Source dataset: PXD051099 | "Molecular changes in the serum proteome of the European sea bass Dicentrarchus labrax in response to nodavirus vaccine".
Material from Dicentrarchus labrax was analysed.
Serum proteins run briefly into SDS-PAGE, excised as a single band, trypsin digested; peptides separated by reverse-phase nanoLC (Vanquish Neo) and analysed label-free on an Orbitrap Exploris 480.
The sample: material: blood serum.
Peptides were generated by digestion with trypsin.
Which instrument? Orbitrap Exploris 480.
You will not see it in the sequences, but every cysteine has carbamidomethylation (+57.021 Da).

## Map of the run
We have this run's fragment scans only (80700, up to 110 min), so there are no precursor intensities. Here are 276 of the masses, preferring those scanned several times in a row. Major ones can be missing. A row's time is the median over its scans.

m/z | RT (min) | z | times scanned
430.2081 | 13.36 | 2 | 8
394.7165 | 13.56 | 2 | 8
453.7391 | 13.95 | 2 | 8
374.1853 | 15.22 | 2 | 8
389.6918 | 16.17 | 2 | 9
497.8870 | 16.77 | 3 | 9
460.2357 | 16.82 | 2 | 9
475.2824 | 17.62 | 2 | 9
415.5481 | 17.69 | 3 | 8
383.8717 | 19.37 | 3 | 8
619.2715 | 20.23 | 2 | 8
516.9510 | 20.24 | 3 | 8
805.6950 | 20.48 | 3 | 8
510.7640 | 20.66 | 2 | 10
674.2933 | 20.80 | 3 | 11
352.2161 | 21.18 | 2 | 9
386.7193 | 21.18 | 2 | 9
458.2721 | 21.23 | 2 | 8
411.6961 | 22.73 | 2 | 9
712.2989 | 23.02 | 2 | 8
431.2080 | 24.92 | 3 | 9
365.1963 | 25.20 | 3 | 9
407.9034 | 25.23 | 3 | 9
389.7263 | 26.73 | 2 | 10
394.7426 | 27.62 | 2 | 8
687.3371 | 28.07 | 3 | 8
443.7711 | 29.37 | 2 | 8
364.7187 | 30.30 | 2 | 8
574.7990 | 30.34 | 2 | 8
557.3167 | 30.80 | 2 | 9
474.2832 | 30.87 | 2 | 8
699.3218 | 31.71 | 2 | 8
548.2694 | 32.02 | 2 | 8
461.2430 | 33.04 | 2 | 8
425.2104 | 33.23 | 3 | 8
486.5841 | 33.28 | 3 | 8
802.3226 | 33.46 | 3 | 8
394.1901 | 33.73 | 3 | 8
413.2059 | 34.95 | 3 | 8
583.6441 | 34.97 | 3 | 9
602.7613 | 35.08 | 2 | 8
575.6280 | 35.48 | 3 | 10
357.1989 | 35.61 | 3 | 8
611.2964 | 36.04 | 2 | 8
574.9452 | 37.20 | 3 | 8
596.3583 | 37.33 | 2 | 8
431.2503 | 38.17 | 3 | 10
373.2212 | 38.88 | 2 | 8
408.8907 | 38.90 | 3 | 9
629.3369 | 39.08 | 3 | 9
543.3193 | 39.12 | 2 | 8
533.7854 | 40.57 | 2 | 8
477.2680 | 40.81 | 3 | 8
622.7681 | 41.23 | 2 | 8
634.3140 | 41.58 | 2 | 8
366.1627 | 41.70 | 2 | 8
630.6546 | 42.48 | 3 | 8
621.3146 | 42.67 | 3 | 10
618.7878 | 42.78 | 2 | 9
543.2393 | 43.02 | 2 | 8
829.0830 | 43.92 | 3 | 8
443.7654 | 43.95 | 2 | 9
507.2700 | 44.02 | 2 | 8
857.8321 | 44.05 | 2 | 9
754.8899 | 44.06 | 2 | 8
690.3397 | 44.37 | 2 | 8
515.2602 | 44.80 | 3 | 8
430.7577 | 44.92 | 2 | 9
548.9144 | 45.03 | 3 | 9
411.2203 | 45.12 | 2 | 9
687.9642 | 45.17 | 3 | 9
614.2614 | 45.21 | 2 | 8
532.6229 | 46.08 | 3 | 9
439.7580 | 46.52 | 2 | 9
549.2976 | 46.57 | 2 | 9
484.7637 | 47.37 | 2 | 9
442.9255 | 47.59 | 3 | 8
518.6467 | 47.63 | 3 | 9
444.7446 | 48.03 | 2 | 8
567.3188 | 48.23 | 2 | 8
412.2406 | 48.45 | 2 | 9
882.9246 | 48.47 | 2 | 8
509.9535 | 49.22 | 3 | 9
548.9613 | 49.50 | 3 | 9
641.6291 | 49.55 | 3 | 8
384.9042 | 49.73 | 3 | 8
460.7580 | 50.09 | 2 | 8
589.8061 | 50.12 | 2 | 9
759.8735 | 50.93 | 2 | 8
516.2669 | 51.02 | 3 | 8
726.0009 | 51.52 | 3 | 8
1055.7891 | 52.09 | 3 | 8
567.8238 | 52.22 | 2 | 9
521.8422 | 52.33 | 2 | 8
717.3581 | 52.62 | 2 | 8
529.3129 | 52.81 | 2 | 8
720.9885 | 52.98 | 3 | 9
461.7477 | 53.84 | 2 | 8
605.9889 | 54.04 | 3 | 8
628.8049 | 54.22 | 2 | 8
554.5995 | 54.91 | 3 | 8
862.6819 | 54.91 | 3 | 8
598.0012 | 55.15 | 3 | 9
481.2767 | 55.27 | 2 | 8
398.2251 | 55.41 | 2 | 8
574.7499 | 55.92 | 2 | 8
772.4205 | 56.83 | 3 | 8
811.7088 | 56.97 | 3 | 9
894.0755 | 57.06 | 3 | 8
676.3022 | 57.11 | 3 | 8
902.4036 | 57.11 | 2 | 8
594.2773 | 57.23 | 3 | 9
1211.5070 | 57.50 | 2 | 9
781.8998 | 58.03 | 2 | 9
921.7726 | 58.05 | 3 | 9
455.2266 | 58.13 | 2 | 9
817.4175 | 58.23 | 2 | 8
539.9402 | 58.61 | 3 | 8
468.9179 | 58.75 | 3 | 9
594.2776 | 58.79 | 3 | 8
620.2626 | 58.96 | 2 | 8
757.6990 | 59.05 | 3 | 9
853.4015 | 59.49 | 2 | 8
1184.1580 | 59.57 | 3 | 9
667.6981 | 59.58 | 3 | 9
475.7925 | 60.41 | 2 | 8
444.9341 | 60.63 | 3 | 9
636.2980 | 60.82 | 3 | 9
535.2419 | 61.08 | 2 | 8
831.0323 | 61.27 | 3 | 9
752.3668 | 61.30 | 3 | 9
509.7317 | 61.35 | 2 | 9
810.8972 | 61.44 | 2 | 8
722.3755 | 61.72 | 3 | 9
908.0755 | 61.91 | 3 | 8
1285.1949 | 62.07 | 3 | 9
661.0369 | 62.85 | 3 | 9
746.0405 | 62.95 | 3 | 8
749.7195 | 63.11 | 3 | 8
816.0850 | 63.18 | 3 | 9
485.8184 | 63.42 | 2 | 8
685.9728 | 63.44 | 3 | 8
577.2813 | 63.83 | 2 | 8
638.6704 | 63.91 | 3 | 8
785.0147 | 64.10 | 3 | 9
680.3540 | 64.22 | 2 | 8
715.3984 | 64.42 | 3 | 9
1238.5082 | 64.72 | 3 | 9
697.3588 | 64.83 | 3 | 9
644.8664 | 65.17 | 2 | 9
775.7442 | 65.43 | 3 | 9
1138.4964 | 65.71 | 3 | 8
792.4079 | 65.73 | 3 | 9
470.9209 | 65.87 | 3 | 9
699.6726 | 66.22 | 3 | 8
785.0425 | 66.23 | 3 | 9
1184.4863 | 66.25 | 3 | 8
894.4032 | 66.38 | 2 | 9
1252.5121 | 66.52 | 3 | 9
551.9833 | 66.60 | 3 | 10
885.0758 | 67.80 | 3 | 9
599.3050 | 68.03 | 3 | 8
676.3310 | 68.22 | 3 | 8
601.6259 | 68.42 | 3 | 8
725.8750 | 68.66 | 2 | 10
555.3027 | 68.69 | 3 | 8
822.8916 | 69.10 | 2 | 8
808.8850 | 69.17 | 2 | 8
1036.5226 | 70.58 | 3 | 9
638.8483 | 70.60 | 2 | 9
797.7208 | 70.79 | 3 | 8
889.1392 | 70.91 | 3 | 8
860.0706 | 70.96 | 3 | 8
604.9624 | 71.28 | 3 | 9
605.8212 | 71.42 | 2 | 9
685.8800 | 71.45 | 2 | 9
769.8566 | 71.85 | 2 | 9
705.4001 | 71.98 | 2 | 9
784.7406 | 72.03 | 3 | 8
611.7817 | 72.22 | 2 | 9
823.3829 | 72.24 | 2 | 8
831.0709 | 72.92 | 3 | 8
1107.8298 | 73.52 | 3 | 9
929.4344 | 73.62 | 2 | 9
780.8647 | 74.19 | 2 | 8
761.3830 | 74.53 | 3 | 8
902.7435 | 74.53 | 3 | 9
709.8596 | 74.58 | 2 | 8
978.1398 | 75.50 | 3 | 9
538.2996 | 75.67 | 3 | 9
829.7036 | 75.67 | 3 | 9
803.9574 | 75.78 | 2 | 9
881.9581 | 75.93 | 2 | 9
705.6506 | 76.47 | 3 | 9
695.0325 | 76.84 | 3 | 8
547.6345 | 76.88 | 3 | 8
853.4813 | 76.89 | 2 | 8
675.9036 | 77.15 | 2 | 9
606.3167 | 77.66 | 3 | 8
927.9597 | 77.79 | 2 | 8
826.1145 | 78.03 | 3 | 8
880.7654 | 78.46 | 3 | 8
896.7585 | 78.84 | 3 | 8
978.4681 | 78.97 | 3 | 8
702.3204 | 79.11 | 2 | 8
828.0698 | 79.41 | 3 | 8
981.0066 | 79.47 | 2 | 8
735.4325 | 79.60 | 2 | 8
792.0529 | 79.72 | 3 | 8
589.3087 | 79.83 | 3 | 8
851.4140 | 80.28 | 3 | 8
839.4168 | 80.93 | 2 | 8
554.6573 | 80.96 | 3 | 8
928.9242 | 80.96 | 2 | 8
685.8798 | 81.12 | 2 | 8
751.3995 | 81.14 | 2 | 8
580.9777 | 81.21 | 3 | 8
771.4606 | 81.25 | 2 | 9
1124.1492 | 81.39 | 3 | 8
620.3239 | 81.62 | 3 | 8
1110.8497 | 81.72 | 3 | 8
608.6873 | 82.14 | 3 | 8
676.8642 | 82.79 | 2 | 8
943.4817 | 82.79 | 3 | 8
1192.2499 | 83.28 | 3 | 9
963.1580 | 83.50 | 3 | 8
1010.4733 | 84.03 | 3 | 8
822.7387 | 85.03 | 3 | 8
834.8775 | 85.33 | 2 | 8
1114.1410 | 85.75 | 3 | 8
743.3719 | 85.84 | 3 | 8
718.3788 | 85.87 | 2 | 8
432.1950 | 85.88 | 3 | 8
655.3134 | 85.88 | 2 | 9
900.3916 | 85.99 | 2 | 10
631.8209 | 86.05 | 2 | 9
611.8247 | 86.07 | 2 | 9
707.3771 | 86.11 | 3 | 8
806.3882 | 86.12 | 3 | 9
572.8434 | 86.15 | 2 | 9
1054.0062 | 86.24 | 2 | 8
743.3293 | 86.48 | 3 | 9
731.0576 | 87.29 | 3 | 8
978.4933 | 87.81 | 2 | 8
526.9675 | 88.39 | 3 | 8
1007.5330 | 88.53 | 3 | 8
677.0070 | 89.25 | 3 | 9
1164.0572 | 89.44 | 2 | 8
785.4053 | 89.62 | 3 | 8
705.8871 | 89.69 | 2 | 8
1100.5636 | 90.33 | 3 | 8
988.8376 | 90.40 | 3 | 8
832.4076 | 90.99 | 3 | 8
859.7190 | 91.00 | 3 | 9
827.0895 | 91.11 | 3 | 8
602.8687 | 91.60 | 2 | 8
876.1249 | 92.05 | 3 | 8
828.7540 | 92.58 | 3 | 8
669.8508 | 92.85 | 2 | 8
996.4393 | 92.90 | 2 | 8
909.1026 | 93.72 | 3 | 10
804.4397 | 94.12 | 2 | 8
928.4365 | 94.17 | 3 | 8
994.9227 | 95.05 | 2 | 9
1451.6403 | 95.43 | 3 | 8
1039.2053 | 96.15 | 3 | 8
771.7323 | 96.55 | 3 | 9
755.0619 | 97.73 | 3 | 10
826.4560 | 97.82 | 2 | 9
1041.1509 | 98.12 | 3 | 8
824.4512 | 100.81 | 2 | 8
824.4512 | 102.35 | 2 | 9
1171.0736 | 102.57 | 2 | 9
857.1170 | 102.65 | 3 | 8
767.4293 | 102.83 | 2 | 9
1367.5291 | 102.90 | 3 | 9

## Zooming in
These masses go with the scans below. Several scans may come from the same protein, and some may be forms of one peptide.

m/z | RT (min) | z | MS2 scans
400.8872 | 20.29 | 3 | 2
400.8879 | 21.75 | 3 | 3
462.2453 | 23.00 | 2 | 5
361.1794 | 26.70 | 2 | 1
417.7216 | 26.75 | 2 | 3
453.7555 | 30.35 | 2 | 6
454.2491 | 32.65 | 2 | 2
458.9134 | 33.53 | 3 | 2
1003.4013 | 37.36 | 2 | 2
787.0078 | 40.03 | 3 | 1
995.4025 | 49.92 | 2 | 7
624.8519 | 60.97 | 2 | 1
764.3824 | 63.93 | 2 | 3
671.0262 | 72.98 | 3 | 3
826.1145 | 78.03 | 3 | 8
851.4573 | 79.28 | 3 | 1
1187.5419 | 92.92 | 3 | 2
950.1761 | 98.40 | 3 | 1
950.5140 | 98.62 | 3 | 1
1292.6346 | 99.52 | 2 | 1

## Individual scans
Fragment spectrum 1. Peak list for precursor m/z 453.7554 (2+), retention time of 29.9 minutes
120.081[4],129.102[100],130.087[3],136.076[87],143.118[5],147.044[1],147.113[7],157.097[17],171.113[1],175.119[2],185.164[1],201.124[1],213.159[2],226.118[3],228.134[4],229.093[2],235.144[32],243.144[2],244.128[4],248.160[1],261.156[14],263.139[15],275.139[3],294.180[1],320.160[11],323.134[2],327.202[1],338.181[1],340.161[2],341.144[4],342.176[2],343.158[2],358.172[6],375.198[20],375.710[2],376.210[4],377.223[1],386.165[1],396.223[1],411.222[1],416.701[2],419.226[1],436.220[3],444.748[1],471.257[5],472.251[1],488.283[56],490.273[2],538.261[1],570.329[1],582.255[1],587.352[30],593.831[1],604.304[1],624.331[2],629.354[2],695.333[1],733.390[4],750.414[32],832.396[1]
Peaks accounted for:
- 129.102: a_2
- 136.076: Y immonium
- 488.283: y_4
- 235.144: internal VY-28
- 750.414: y_6
- 587.352: y_5
- 375.198: y_3
- 157.097: b_2
- 263.139: internal VY
- 261.156: y_2
- 320.160: b_3
- 147.113: y_1
- 358.172: y_3-17
- 471.257: y_4-17
- 228.134: internal LN
- 244.128: y_2-17
- 733.390: y_6-17
- 130.087: y_1-17
- 243.144: y_2-18
- 342.176: internal LNN
- 229.093: internal NN
- 375.710: y_6^2
- 213.159: internal VL
- 294.180: y_5^2
- 419.226: b_4
- 185.164: internal VL-28
- 444.748: precursor-18^2
- 570.329: y_5-17
- 327.202: internal VLN
Peptide call: GVYVLNNK
Confidence in the match: very high
Other candidates: -
From: a variant or close relative of Complement component c3-1 (C3, F8R8R0)

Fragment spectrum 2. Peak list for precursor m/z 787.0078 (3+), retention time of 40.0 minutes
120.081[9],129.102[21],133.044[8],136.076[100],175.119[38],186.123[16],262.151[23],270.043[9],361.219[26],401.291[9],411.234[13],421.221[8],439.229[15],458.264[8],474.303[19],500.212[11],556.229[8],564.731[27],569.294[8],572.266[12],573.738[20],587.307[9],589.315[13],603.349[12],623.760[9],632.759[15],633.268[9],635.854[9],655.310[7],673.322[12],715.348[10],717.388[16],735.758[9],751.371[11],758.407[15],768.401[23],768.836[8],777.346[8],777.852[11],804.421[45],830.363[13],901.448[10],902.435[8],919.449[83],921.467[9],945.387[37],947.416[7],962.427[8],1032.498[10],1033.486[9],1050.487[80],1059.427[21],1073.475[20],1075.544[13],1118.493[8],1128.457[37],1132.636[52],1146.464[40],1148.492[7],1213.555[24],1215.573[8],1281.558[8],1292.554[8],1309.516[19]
Peaks accounted for:
- 136.076: Y immonium
- 919.449: y_8
- 1050.487: y_9
- 804.421: y_7
- 1146.464: b_10
- 175.119: y_1
- 945.387: b_8
- 1128.457: b_10-18
- 564.731: b_10-18^2
- 361.219: y_3
- 1213.555: y_10
- 262.151: y_2
- 1059.427: b_9
- 573.738: b_10^2
- 474.303: y_4
- 1309.516: b_11
- 186.123: a_2
- 717.388: y_6
- 830.363: b_7
- 603.349: y_5
Peptide call: NVRSEEDDNSYMDSNEIVSR
Confidence in the match: very high
Other candidates: -
From: a variant or close relative of Complement component c3-1 (C3, F8R8R0)

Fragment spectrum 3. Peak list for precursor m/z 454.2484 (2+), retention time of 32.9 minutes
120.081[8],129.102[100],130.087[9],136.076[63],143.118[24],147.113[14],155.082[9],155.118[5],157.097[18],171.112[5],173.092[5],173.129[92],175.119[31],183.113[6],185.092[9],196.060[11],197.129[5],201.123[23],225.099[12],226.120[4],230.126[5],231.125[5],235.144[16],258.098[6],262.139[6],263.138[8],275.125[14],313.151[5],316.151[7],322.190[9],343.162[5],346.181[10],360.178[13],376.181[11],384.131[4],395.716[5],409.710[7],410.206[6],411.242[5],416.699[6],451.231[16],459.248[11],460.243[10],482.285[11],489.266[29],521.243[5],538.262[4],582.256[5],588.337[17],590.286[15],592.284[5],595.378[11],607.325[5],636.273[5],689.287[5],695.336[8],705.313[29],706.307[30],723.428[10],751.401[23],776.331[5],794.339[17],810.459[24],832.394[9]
Against scan 1, this peptide measures about 0.99 Da heavier. Shared peaks include that scan's b_2 and y_1. Shifted by that mass: scan 1's y_2 to 262.139, y_3 to 376.181, y_4 to 489.266, y_5 to 588.337, y_6 to 751.401.
Peaks accounted for:
- 129.102: a_2
- 136.076: Y immonium
- 489.266: y_4
- 751.401: y_6
- 157.097: b_2
- 588.337: y_5
- 147.113: y_1
- 376.181: y_3
- 130.087: y_1-17
- 262.139: y_2
- 343.162: internal LNN(deam)
Peptide call: GVYVLNN(deam)K
Confidence in the match: very high
Other candidates: -
From: a variant or close relative of Complement component c3-1 (C3, F8R8R0)

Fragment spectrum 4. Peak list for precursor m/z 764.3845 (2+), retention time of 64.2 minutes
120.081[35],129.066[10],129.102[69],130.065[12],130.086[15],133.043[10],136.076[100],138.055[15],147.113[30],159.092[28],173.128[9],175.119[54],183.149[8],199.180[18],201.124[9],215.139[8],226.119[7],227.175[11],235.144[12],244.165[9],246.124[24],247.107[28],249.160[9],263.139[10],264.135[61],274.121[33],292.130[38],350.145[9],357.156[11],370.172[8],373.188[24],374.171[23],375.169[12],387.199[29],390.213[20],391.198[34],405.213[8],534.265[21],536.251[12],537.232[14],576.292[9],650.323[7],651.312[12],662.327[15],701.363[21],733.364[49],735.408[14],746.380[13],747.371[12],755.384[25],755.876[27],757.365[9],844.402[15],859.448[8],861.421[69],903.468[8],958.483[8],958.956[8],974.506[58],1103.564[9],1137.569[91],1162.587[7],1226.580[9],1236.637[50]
Peaks accounted for:
- 136.076: Y immonium
- 1137.569: y_9
- 861.421: y_7
- 264.135: a_2
- 974.506: y_8
- 175.119: y_1
- 1236.637: y_10
- 733.364: y_6
- 292.130: b_2
- 120.081: F immonium
- 391.198: b_3
- 274.121: b_2-18
- 387.199: y_3
- 755.876: precursor-17^2
- 755.384: precursor-18^2
- 373.188: b_3-18
- 374.171: b_3-17
- 534.265: y_4
- 662.327: y_5
- 844.402: y_7-17
- 537.232: b_4-17
- 536.251: b_4-18
- 235.144: internal YV-28
- 263.139: internal YV
- 405.213: internal YLQ
- 370.172: y_3-17
- 650.323: b_5-17
Peptide call: QYVYLQAQFPDR
Confidence in the match: very high
Other candidates: -
From: a variant or close relative of Complement component c3-1 (C3, F8R8R0)

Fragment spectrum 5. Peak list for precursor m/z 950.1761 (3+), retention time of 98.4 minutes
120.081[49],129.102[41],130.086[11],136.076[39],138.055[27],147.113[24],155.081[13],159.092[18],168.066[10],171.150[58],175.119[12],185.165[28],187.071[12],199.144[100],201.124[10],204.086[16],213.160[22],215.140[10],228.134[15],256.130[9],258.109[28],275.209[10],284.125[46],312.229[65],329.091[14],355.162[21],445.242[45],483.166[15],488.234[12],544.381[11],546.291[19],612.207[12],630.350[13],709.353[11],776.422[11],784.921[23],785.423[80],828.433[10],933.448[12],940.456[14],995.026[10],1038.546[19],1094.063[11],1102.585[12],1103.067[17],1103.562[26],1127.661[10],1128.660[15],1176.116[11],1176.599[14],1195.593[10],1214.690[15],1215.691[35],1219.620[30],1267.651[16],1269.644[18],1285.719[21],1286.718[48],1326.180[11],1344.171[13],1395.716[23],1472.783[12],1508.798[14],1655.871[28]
Peaks accounted for:
- 199.144: b_2
- 312.229: b_3
- 171.150: a_2
- 120.081: F immonium
- 445.242: y_4
- 129.102: y_1-18
- 136.076: Y immonium
- 1219.620: y_21^2
- 185.165: internal VL-28
- 1655.871: y_14
- 147.113: y_1
- 1395.716: y_12
- 213.160: internal VL
- 1038.546: y_18^2
- 546.291: y_5
- 1267.651: y_11
- 1508.798: y_13
- 1094.063: y_19-17^2
- 130.086: y_1-17
- 709.353: y_6
- 215.140: internal TL
- 995.026: y_17^2
- 828.433: y_14^2
Peptide call: VVLVSFQSGYIFIQTDKTLYTPNSK
Confidence in the match: very high
Other candidates: -
From: Complement component c3-1 (C3, F8R8R0)

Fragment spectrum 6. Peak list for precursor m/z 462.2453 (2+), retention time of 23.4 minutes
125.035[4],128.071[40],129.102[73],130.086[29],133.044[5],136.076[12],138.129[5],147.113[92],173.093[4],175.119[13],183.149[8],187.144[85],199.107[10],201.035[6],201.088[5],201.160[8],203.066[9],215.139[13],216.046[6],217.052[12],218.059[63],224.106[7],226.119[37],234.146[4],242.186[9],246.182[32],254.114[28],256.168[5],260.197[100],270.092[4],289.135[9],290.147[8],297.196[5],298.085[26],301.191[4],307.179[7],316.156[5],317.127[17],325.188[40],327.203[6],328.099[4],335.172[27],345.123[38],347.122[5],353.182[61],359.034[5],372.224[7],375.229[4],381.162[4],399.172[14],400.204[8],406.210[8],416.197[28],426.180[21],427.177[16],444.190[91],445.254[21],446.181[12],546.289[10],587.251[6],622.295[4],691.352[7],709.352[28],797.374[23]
Against scan 5, this peptide measures about 1925.03 Da lighter. Shared peaks include that scan's y_1, y_5 and y_6.
Peaks accounted for:
- 147.113: y_1
- 187.144: a_2
- 129.102: y_1-18
- 130.086: y_1-17
- 709.352: y_6
- 215.139: b_2
- 136.076: Y immonium
- 546.289: y_5
- 234.146: y_2
Peptide call: TLYTPNSK
Confidence in the match: high
Other candidates: -
From: Complement component c3-1 (C3, F8R8R0)

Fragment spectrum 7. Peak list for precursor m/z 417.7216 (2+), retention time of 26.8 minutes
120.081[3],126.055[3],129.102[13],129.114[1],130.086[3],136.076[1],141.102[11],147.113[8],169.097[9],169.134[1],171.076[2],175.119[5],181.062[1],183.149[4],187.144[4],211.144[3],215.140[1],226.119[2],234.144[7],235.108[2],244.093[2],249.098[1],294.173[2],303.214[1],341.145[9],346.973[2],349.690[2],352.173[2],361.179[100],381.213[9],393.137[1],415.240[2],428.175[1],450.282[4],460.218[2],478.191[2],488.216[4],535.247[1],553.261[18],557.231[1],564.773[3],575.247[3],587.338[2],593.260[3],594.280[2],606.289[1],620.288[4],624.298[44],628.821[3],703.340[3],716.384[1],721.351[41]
Peaks accounted for:
- 361.179: y_7^2
- 624.298: y_6
- 721.351: y_7
- 553.261: y_5
- 129.102: y_1-18
- 141.102: internal PA-28
- 341.145: internal PAGD
- 381.213: y_3
- 169.097: internal PA
- 147.113: y_1
- 234.144: y_2
- 183.149: a_2
- 488.216: internal PAGDF
- 575.247: internal PAGDFS
- 130.086: y_1-17
- 120.081: F immonium
- 211.144: b_2
- 703.340: y_7-18
- 226.119: internal PAG
- 235.108: internal FS
- 352.173: y_7-18^2
- 244.093: internal AGD
- 606.289: y_6-18
- 535.247: y_5-18
Peptide call: IPAGDFSK
Confidence in the match: very high
Other candidates: -
From: Complement component c3-1 (C3, F8R8R0)

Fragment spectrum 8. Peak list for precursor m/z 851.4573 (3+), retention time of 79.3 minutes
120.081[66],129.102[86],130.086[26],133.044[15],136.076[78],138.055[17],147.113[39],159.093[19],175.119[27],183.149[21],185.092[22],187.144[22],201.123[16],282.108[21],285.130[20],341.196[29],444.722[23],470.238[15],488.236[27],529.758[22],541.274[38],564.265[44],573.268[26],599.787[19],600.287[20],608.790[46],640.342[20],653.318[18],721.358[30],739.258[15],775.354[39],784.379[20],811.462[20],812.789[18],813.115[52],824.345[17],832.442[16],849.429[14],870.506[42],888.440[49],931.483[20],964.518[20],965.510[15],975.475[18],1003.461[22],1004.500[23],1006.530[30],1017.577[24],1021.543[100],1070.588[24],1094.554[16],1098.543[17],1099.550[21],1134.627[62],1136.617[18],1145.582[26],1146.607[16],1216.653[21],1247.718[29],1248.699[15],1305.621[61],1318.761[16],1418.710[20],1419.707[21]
Peaks accounted for:
- 129.102: y_1-18
- 136.076: Y immonium
- 120.081: F immonium
- 870.506: y_7
- 147.113: y_1
- 130.086: y_1-17
- 1017.577: y_8
- 185.092: a_2
- 282.108: b_3-18
- 931.483: b_8
- 1094.554: b_9
Peptide call: DPSIKQYVYLQAQFPDRLLEK with an M+1 precursor
Confidence in the match: high
Other candidates: -
From: a variant or close relative of Complement component c3-1 (C3, F8R8R0)

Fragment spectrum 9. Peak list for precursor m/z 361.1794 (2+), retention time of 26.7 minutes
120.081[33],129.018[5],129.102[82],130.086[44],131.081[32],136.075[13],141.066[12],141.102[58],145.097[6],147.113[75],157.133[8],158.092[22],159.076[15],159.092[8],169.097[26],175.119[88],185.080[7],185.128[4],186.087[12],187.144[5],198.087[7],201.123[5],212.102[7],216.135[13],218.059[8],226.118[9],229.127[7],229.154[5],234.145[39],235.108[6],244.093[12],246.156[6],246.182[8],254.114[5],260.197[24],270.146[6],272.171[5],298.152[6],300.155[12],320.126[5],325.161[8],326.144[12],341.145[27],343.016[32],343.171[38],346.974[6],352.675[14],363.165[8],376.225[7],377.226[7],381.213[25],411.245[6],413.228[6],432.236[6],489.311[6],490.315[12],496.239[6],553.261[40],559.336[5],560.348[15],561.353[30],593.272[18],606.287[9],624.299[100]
Compared with scan 7, this peptide measures about 113.08 Da lighter. Shared peaks include that scan's y_1, y_2, y_3, y_5 and y_6.
Peaks accounted for:
- 624.299: y_6
- 129.102: y_1-18
- 147.113: y_1
- 141.102: a_2
- 130.086: y_1-17
- 553.261: y_5
- 234.145: y_2
- 120.081: F immonium
- 341.145: b_4
- 169.097: b_2
- 381.213: y_3
- 216.135: y_2-18
- 244.093: internal AGD
- 226.118: b_3
- 606.287: y_6-18
- 496.239: y_4
- 235.108: internal FS
- 320.126: internal GDF
Peptide call: PAGDFSK
Confidence in the match: very high
Other candidates: -
From: Complement component c3-1 (C3, F8R8R0)

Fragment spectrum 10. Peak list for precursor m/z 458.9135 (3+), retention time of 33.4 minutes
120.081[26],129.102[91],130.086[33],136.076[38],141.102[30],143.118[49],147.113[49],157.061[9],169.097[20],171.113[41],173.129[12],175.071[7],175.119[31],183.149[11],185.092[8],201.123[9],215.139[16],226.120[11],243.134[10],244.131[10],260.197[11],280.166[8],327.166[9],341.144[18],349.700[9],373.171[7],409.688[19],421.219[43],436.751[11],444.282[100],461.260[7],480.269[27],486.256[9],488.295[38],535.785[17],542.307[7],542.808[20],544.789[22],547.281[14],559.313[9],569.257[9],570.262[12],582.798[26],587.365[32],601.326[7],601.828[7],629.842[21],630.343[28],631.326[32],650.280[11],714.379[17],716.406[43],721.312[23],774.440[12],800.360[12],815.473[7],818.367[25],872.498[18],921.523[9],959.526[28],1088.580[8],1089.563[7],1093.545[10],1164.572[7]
Relative to scan 7, this peptide measures about 540.29 Da heavier. Shared peaks include that scan's y_1. Moved by the same mass, divided by the ion's charge: that scan's y_2 to 774.440 (y_7 here), y_5 to 1093.545 (y_10 here), y_6 to 1164.572 (y_11 here), y_7^2 to 631.326 (y_12^2 here).
Peaks accounted for:
- 444.282: y_4
- 129.102: y_1-18
- 147.113: y_1
- 421.219: y_12^3
- 130.086: y_1-17
- 631.326: y_12^2
- 120.081: F immonium
- 582.798: y_11^2
- 341.144: internal PAGD
- 547.281: y_10^2
- 774.440: y_7
- 226.120: internal PAG
- 260.197: y_2
- 183.149: a_2
- 1093.545: y_10
- 559.313: y_5
- 461.260: y_8^2
- 1164.572: y_11
Peptide call: IPAGDFSKDPSIK
Confidence in the match: very high
Other candidates: -
From: Complement component c3-1 (C3, F8R8R0)
Another precursor seems to contribute: LGLESGVEVGQKR/3 at m/z 457.92, with b_2 171.113, y_1 175.119, y_4 488.295, y_5 587.365, y_6 716.406, y_7 815.473, y_8 872.498, y_9 959.526

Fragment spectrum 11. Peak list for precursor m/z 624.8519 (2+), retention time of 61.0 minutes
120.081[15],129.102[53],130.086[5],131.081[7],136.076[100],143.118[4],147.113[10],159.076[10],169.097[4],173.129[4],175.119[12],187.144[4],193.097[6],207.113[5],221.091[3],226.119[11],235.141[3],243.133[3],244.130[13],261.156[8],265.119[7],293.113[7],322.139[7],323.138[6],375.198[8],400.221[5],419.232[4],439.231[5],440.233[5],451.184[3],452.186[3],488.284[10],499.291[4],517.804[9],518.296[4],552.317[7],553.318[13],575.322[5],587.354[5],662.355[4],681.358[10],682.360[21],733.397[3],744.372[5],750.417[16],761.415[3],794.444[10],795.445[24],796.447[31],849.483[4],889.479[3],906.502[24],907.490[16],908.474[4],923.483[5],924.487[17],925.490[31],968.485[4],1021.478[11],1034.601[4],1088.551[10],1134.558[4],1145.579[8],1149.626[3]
Relative to scan 1, this peptide measures about 342.19 Da heavier. The peaks in common include that scan's y_1, y_2, y_3, y_4, y_5 and y_6. Shifted by that mass: scan 1's b_2 to 499.291 (b_5 here), b_3 to 662.355 (b_6 here), b_4 to 761.415 (b_7 here).
Peaks accounted for:
- 136.076: Y immonium
- 129.102: y_1-18
- 906.502: y_8
- 750.417: y_6
- 244.130: y_2-17
- 488.284: y_4
- 147.113: y_1
- 517.804: y_9^2
- 261.156: y_2
- 375.198: y_3
- 130.086: y_1-17
- 587.354: y_5
- 400.221: b_4
- 575.322: y_10^2
- 499.291: b_5
- 849.483: y_7
- 662.355: b_6
- 1034.601: y_9
- 419.232: internal GVYV
- 889.479: y_8-17
- 733.397: y_6-17
- 1149.626: y_10
- 761.415: b_7
Peptide call: VDKGVYVLNNK
Confidence in the match: very high
Other candidates: -
From: a variant or close relative of Complement component c3-1 (C3, F8R8R0)

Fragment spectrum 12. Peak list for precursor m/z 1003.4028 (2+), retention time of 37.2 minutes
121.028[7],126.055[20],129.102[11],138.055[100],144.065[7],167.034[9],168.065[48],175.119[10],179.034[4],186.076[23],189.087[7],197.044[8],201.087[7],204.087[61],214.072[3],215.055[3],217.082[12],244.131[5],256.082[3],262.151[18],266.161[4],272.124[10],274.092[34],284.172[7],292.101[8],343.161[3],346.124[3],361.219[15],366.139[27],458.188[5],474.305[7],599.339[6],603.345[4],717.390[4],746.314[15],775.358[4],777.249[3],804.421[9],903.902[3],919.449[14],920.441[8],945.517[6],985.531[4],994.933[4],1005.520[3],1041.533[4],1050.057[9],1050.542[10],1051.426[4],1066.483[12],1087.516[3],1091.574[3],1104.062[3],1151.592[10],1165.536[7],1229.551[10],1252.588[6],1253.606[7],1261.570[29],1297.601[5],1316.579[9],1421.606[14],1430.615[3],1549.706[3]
Compared with scan 2, the neutral mass is about 353.21 Da lighter. The peaks in common include scan 2's y_1, y_2, y_3, y_4, y_5, y_6, y_7 and y_8.
Peaks accounted for:
- 262.151: y_2
- 361.219: y_3
- 919.449: y_8
- 1066.483: y_9
- 217.082: b_2
- 1229.551: y_10
- 175.119: y_1
- 804.421: y_7
- 1316.579: y_11
- 189.087: a_2
- 474.305: y_4
- 1252.588: y_11-64
- 717.390: y_6
- 603.345: y_5
- 346.124: b_3
- 1430.615: y_12
- 777.249: b_7
Peptide call: SEEDDNSYM(ox)DSNEIVSR
Confidence in the match: very high
Other candidates: -
From: a variant or close relative of Complement component c3-1 (C3, F8R8R0)

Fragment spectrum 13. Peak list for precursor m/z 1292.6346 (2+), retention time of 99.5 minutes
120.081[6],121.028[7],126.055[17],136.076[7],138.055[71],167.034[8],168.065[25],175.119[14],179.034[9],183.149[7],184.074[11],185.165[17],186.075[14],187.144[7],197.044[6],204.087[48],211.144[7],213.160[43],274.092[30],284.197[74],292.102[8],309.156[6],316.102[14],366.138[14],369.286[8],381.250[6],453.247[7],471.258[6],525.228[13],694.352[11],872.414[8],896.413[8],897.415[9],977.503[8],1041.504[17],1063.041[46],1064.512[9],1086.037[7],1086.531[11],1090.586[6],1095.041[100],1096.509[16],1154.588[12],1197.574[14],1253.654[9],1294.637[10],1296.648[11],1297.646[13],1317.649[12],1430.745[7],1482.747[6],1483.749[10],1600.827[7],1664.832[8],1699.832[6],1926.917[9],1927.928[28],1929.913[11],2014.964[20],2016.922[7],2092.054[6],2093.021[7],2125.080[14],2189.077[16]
Peaks accounted for: no ion series assigned
Peptide call: none found

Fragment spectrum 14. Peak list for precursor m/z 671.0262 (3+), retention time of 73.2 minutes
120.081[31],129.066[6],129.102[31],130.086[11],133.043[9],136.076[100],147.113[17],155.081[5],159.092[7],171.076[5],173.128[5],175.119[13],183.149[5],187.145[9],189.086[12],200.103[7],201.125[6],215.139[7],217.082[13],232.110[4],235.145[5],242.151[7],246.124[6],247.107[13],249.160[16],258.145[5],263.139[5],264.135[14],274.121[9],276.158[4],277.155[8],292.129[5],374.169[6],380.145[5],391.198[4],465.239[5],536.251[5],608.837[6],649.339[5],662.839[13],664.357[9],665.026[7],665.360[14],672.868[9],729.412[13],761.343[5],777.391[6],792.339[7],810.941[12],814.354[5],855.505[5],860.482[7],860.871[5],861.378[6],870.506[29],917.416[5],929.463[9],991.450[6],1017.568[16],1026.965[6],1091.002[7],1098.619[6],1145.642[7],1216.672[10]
Compared with scan 4, the neutral mass is about 483.30 Da heavier. Shared peaks include scan 4's b_2 and b_3. Shifted by that mass: that scan's y_3 to 870.506 (y_7 here), y_4 to 1017.568 (y_8 here), y_5 to 1145.642 (y_9 here), y_6 to 1216.672 (y_10 here).
Peaks accounted for:
- 136.076: Y immonium
- 129.102: y_1-18
- 120.081: F immonium
- 870.506: y_7
- 147.113: y_1
- 249.160: internal YL-28
- 1017.568: y_8
- 264.135: a_2
- 665.360: precursor-17^3
- 729.412: y_12^2
- 810.941: y_13^2
- 130.086: y_1-17
- 1216.672: y_10
- 664.357: y_11-17^2
- 672.868: y_11^2
- 274.121: b_2-18
- 277.155: internal YL
- 665.026: precursor-18^3
- 200.103: internal QA
- 242.151: internal LQ
- 1145.642: y_9
- 860.482: y_14^2
- 777.391: b_6-18
- 374.169: b_3-17
- 608.837: y_10^2
- 649.339: b_5-18
- 292.129: b_2
- 536.251: b_4-18
- 263.139: internal YV
- 235.145: internal YV-28
- 258.145: y_2-18
- 276.158: y_2
- 391.198: b_3
Peptide call: QYVYLQAQFPDRLLEK
Confidence in the match: very high
Other candidates: -
From: a variant or close relative of Complement component c3-1 (C3, F8R8R0)

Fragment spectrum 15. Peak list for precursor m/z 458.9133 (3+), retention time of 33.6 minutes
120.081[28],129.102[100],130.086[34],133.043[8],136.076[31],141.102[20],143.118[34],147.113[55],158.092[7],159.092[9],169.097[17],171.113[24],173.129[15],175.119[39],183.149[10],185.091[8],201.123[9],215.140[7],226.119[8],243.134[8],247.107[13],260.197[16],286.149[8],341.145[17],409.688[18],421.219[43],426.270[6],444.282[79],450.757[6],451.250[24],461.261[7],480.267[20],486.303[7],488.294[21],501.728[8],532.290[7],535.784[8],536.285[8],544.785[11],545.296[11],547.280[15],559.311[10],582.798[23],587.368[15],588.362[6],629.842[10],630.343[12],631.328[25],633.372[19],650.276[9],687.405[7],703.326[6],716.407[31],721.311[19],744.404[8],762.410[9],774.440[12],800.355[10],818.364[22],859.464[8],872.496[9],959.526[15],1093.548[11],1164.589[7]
The same precursor as scan 10 and at about the same time. The peaks in common include that scan's y_7, y_8^2, y_10, y_10^2, y_11, y_11^2, y_12^2 and y_12^3.
Peaks accounted for:
- 129.102: y_1-18
- 444.282: y_4
- 147.113: y_1
- 421.219: y_12^3
- 130.086: y_1-17
- 120.081: F immonium
- 631.328: y_12^2
- 582.798: y_11^2
- 341.145: internal PAGD
- 260.197: y_2
- 547.280: y_10^2
- 774.440: y_7
- 1093.548: y_10
- 183.149: a_2
- 559.311: y_5
- 226.119: internal PAG
- 461.261: y_8^2
- 1164.589: y_11
- 687.405: y_6
- 426.270: y_4-18
Peptide call: IPAGDFSKDPSIK
Confidence in the match: very high
Other candidates: -
From: Complement component c3-1 (C3, F8R8R0)
Another precursor seems to contribute: LGLESGVEVGQKR/3 at m/z 457.92, with b_2 171.113, y_1 175.119, y_4 488.294, y_6 716.407, y_8 872.496, y_9 959.526

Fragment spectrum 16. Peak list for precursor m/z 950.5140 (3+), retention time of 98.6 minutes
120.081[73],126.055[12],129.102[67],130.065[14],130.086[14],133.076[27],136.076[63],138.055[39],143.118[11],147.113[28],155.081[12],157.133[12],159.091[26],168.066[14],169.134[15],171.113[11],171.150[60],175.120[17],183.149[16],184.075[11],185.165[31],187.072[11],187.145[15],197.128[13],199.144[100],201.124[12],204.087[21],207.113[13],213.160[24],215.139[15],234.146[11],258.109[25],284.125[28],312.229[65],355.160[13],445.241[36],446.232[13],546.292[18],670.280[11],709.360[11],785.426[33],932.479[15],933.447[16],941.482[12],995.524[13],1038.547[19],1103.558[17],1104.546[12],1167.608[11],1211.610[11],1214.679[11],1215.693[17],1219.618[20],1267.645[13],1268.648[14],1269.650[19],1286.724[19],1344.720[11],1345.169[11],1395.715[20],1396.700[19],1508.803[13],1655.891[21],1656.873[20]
Peaks accounted for:
- 199.144: b_2
- 120.081: F immonium
- 129.102: y_1-18
- 312.229: b_3
- 136.076: Y immonium
- 171.150: a_2
- 445.241: y_4
- 185.165: internal VL-28
- 147.113: y_1
- 213.160: internal VL
- 1395.715: y_12
- 1219.618: y_21^2
- 1038.547: y_18^2
- 1269.650: y_11 M+2
- 546.292: y_5
- 215.139: internal TL
- 187.145: internal TL-28
- 130.086: y_1-17
- 1268.648: y_11 M+1
- 1267.645: y_11
- 1508.803: y_13
- 197.128: internal TL-18
- 234.146: y_2
- 709.360: y_6
Peptide call: VVLVSFQSGYIFIQTDKTLYTPNSK with an M+1 precursor
Confidence in the match: very high
Other candidates: -
From: Complement component c3-1 (C3, F8R8R0)

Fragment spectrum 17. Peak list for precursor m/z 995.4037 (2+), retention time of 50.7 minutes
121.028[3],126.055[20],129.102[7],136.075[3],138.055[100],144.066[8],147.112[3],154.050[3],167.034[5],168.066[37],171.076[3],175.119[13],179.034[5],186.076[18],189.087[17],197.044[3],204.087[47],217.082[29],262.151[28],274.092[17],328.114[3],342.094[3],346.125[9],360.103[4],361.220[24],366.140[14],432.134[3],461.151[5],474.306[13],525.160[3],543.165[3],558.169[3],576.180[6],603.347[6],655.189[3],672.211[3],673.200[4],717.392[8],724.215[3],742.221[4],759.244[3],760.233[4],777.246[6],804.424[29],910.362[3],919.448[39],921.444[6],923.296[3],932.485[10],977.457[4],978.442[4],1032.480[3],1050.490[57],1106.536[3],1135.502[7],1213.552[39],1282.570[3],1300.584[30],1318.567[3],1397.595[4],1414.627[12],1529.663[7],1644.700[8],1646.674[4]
Relative to scan 12, this peptide measures about 16.00 Da lighter. Recurring here: that scan's y_1, y_2, y_3, y_4, y_5, y_6, y_7 and y_8. Moved by the same mass: that scan's y_9 to 1050.490, y_10 to 1213.552, y_11 to 1300.584, y_12 to 1414.627.
Peaks accounted for:
- 1050.490: y_9
- 1213.552: y_10
- 919.448: y_8
- 1300.584: y_11
- 804.424: y_7
- 217.082: b_2
- 262.151: y_2
- 361.220: y_3
- 189.087: a_2
- 175.119: y_1
- 474.306: y_4
- 1414.627: y_12
- 346.125: b_3
- 717.392: y_6
- 1529.663: y_13
- 576.180: b_5
- 603.347: y_5
- 461.151: b_4
- 760.233: b_7-17
- 673.200: b_6-17
- 360.103: internal EDD
- 1397.595: y_12-17
- 558.169: b_5-18
- 136.075: Y immonium
- 923.296: b_8-17
- 328.114: b_3-18
- 342.094: internal EDD-18
- 759.244: b_7-18
- 1032.480: y_9-18
- 432.134: internal DDNS
- 672.211: b_6-18
- 1282.570: y_11-18
Peptide call: SEEDDNSYMDSNEIVSR
Confidence in the match: very high
Other candidates: -
From: a variant or close relative of Complement component c3-1 (C3, F8R8R0)

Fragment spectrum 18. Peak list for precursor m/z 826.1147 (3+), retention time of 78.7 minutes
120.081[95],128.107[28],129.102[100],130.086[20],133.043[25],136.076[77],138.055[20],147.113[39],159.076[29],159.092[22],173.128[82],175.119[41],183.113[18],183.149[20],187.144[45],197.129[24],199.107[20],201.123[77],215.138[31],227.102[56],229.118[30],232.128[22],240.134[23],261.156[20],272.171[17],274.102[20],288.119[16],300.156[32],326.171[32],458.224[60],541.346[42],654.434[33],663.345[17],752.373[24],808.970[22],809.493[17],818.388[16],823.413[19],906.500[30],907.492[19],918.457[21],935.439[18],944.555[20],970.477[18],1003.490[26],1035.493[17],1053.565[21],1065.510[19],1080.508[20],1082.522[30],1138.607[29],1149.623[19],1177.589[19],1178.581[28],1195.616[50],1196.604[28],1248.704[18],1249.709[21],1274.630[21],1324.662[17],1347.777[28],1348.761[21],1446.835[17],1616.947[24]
Compared with scan 11, the neutral mass is about 1227.63 Da heavier. The peaks in common include that scan's y_1, y_2, y_8 and y_10.
Peaks accounted for:
- 129.102: y_1-18
- 173.128: a_2
- 201.123: b_2
- 136.076: Y immonium
- 147.113: y_1
- 906.500: y_8
- 1138.607: y_22^2
- 1347.777: y_12
- 1616.947: y_15
- 240.134: b_3-18
- 808.970: y_15^2
- 1249.709: y_11 M+1
- 261.156: y_2
- 130.086: y_1-17
- 274.102: internal TGD
- 944.555: y_18^2
- 1149.623: y_10
- 183.113: b_2-18
- 1248.704: y_11
- 1446.835: y_13
- 288.119: internal SEA
Peptide call: VTGDSEATVGLVVVDKGVYVLNNK
Confidence in the match: high
Other candidates: -
From: a variant or close relative of Complement component c3-1 (C3, F8R8R0)
Another precursor seems to contribute: QHLGEEIQFLPEVN/2 at m/z 826.92, with y_2 232.128, y_4 458.224, b_9 1082.522, b_10 1195.616, y_11 1274.630

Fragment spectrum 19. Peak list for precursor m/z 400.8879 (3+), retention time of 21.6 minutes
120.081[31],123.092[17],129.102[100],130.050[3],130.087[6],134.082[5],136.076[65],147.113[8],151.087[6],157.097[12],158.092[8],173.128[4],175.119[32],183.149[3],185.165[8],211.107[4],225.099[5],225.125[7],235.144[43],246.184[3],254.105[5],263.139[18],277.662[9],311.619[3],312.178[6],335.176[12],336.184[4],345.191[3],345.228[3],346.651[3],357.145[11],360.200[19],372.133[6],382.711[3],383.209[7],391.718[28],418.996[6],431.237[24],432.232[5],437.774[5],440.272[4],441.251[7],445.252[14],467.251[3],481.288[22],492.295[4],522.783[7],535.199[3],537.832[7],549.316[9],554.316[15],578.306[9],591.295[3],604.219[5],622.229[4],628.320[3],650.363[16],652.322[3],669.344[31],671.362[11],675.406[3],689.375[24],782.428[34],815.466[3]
Relative to scan 3, the neutral mass is about 293.16 Da heavier. Recurring here: scan 3's b_2. Shifted by that mass: scan 3's y_1 to 440.272 (y_3 here), y_3 to 669.344 (y_5 here), y_4 to 782.428 (y_6 here).
Peaks accounted for:
- 129.102: a_2
- 136.076: Y immonium
- 235.144: internal VY-28
- 782.428: y_6
- 175.119: y_1
- 669.344: y_5
- 391.718: y_6^2
- 263.139: internal VY
- 554.316: y_4
- 335.176: y_5^2
- 157.097: b_2
- 277.662: y_4^2
- 158.092: y_1-17
- 441.251: y_7^2
- 522.783: y_8^2
- 312.178: y_2
- 440.272: y_3
- 652.322: y_5-17
Peptide call: GVYVLN(deam)NKHR
Confidence in the match: very high
Other candidates: -
From: a variant or close relative of Complement component c3-1 (C3, F8R8R0)

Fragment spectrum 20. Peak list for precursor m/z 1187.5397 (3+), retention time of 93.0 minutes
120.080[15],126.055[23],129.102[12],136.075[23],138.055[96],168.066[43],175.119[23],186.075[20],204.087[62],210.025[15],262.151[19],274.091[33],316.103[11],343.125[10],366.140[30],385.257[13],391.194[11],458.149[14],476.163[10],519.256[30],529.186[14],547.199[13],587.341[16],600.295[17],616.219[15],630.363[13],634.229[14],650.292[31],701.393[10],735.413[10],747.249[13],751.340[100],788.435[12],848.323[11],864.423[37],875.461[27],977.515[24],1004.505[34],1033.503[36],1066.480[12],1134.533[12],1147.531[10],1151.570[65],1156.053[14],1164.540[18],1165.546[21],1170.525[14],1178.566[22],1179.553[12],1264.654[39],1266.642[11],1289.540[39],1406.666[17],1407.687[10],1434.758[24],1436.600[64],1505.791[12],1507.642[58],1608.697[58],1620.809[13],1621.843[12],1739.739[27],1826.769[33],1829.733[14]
Peaks accounted for:
- 1151.570: y_11
- 1264.654: y_12
- 1004.505: y_10
- 875.461: y_9
- 1434.758: y_14
- 175.119: y_1
- 136.075: Y immonium
- 120.080: F immonium
- 630.363: y_6
- 385.257: y_3
- 1620.809: y_16
- 788.435: y_8
- 1134.533: y_11-17
- 1505.791: y_15
- 701.393: y_7
Peptide call: YDTGCTPGGGKDSM(ox)SVFYDAGLLFESSASGTPIR with an M+1 precursor
Confidence in the match: low
Other candidates: YDTGCTP(ox)GGGKDSMSVFYDAGLLFESSASGTPIR with an M+1 precursor (low)
These differ only in where the modification sits.
From: a variant or close relative of Complement component c3-1 (C3, F8R8R0)

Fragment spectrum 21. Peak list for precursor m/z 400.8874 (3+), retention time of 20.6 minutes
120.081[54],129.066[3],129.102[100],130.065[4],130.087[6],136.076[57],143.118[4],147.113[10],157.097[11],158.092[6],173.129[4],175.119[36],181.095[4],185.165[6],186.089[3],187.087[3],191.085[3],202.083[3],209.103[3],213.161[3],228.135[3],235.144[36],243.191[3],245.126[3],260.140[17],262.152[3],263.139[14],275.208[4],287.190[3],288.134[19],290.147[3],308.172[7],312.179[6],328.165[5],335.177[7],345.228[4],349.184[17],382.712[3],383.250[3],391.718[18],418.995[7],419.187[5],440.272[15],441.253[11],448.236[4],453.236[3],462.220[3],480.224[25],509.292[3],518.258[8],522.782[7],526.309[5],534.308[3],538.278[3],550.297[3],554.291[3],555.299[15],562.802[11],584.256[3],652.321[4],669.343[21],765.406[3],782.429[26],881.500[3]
The same precursor as scan 19. A modification may sit on another residue here, which would move the fragments between the two sites. Recurring here: that scan's y_2, y_3, y_5, y_5^2, y_6, y_6^2, y_7^2 and y_8^2.
Peaks accounted for:
- 129.102: a_2
- 136.076: Y immonium
- 235.144: internal VY-28
- 175.119: y_1
- 782.429: y_6
- 669.343: y_5
- 391.718: y_6^2
- 555.299: y_4
- 440.272: y_3
- 263.139: internal VY
- 441.253: y_7^2
- 157.097: b_2
- 335.177: y_5^2
- 522.782: y_8^2
- 158.092: y_1-17
- 312.179: y_2
- 185.165: internal VL-28
- 652.321: y_5-17
- 765.406: y_6-17
- 228.135: internal LN
- 881.500: y_7
- 213.161: internal VL
- 538.278: y_4-17
Peptide call: GVYVLNN(deam)KHR
Confidence in the match: very high
Other candidates: -
From: a variant or close relative of Complement component c3-1 (C3, F8R8R0)

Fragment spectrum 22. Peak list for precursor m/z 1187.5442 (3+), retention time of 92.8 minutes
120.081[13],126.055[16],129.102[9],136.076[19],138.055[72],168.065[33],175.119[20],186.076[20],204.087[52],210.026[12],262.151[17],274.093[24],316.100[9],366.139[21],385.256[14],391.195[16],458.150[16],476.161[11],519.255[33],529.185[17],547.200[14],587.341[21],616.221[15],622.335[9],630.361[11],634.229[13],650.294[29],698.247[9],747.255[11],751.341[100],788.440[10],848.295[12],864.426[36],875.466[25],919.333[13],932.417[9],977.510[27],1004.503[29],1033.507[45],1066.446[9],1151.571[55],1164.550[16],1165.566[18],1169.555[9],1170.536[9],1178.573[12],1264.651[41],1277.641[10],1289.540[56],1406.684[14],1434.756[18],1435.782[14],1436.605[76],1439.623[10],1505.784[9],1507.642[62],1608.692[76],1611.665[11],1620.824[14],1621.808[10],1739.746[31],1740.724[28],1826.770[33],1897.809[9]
Peaks accounted for:
- 1151.571: y_11
- 1264.651: y_12
- 1004.503: y_10
- 875.466: y_9
- 175.119: y_1
- 136.076: Y immonium
- 1434.756: y_14
- 385.256: y_3
- 1620.824: y_16
- 120.081: F immonium
- 630.361: y_6
- 1505.784: y_15
- 698.247: b_6
Peptide call: YDTGCTPGGGKDSM(ox)SVFYDAGLLFESSASGTPIR with an M+1 precursor
Confidence in the match: low
Other candidates: YDTGCTP(ox)GGGKDSMSVFYDAGLLFESSASGTPIR with an M+1 precursor (low)
These differ only in where the modification sits.
From: a variant or close relative of Complement component c3-1 (C3, F8R8R0)

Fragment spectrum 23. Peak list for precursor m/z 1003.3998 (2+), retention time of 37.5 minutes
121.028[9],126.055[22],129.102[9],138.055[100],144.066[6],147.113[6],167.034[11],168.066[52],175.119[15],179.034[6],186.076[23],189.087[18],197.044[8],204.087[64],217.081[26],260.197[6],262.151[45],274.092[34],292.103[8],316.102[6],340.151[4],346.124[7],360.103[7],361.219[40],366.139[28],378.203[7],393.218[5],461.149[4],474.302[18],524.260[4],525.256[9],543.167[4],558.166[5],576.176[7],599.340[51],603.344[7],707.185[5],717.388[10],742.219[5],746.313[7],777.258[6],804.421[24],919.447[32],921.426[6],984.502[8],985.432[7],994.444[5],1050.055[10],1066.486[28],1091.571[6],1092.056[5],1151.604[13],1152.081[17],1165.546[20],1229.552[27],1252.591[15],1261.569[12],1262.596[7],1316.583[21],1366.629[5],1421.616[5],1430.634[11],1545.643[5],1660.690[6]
Same precursor as scan 12 and at about the same time. Recurring here: scan 12's y_5, y_6, y_7, y_8, y_9, y_10, y_11 and y_12.
Peaks accounted for:
- 262.151: y_2
- 361.219: y_3
- 919.447: y_8
- 1066.486: y_9
- 1229.552: y_10
- 217.081: b_2
- 804.421: y_7
- 1316.583: y_11
- 1165.546: y_10-64
- 474.302: y_4
- 189.087: a_2
- 175.119: y_1
- 1430.634: y_12
- 717.388: y_6
- 360.103: internal EDD
- 346.124: b_3
- 603.344: y_5
- 576.176: b_5
- 777.258: b_7
- 1660.690: y_14
- 1545.643: y_13
- 1366.629: y_12-64
- 558.166: b_5-18
- 461.149: b_4
Peptide call: SEEDDNSYM(ox)DSNEIVSR
Confidence in the match: very high
Other candidates: -
From: a variant or close relative of Complement component c3-1 (C3, F8R8R0)

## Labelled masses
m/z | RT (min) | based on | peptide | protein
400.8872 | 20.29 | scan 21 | GVYVLNN(deam)KHR | a variant or close relative of Complement component c3-1 (F8R8R0)
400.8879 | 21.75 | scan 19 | GVYVLN(deam)NKHR | a variant or close relative of Complement component c3-1 (F8R8R0)
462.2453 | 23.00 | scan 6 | TLYTPNSK | Complement component c3-1 (F8R8R0)
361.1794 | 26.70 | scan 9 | PAGDFSK | Complement component c3-1 (F8R8R0)
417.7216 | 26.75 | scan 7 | IPAGDFSK | Complement component c3-1 (F8R8R0)
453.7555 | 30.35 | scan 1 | GVYVLNNK | a variant or close relative of Complement component c3-1 (F8R8R0)
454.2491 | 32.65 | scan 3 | GVYVLNN(deam)K | a variant or close relative of Complement component c3-1 (F8R8R0)
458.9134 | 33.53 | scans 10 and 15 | IPAGDFSKDPSIK | Complement component c3-1 (F8R8R0)
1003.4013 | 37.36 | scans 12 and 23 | SEEDDNSYM(ox)DSNEIVSR | a variant or close relative of Complement component c3-1 (F8R8R0)
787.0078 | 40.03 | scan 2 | NVRSEEDDNSYMDSNEIVSR | a variant or close relative of Complement component c3-1 (F8R8R0)
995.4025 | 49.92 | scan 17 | SEEDDNSYMDSNEIVSR | a variant or close relative of Complement component c3-1 (F8R8R0)
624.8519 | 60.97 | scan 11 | VDKGVYVLNNK | a variant or close relative of Complement component c3-1 (F8R8R0)
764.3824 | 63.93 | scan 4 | QYVYLQAQFPDR | a variant or close relative of Complement component c3-1 (F8R8R0)
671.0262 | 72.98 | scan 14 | QYVYLQAQFPDRLLEK | a variant or close relative of Complement component c3-1 (F8R8R0)
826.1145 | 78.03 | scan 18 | VTGDSEATVGLVVVDKGVYVLNNK | a variant or close relative of Complement component c3-1 (F8R8R0)
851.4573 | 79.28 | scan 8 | DPSIKQYVYLQAQFPDRLLEK with an M+1 precursor | a variant or close relative of Complement component c3-1 (F8R8R0)
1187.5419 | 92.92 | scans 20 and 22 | YDTGCTPGGGKDSM(ox)SVFYDAGLLFESSASGTPIR with an M+1 precursor (site uncertain) | a variant or close relative of Complement component c3-1 (F8R8R0)
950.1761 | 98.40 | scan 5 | VVLVSFQSGYIFIQTDKTLYTPNSK | Complement component c3-1 (F8R8R0)
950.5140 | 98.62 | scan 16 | VVLVSFQSGYIFIQTDKTLYTPNSK with an M+1 precursor | Complement component c3-1 (F8R8R0)
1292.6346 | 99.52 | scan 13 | unassigned | -

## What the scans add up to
- Scans 1, 2, 3, 4, 5, 6, 7, 8, 9, 10, 11, 12, 14, 15, 16, 17, 18, 19, 20, 21, 22 and 23: 15 peptides of Complement component c3-1 (C3, F8R8R0) or of its close relatives.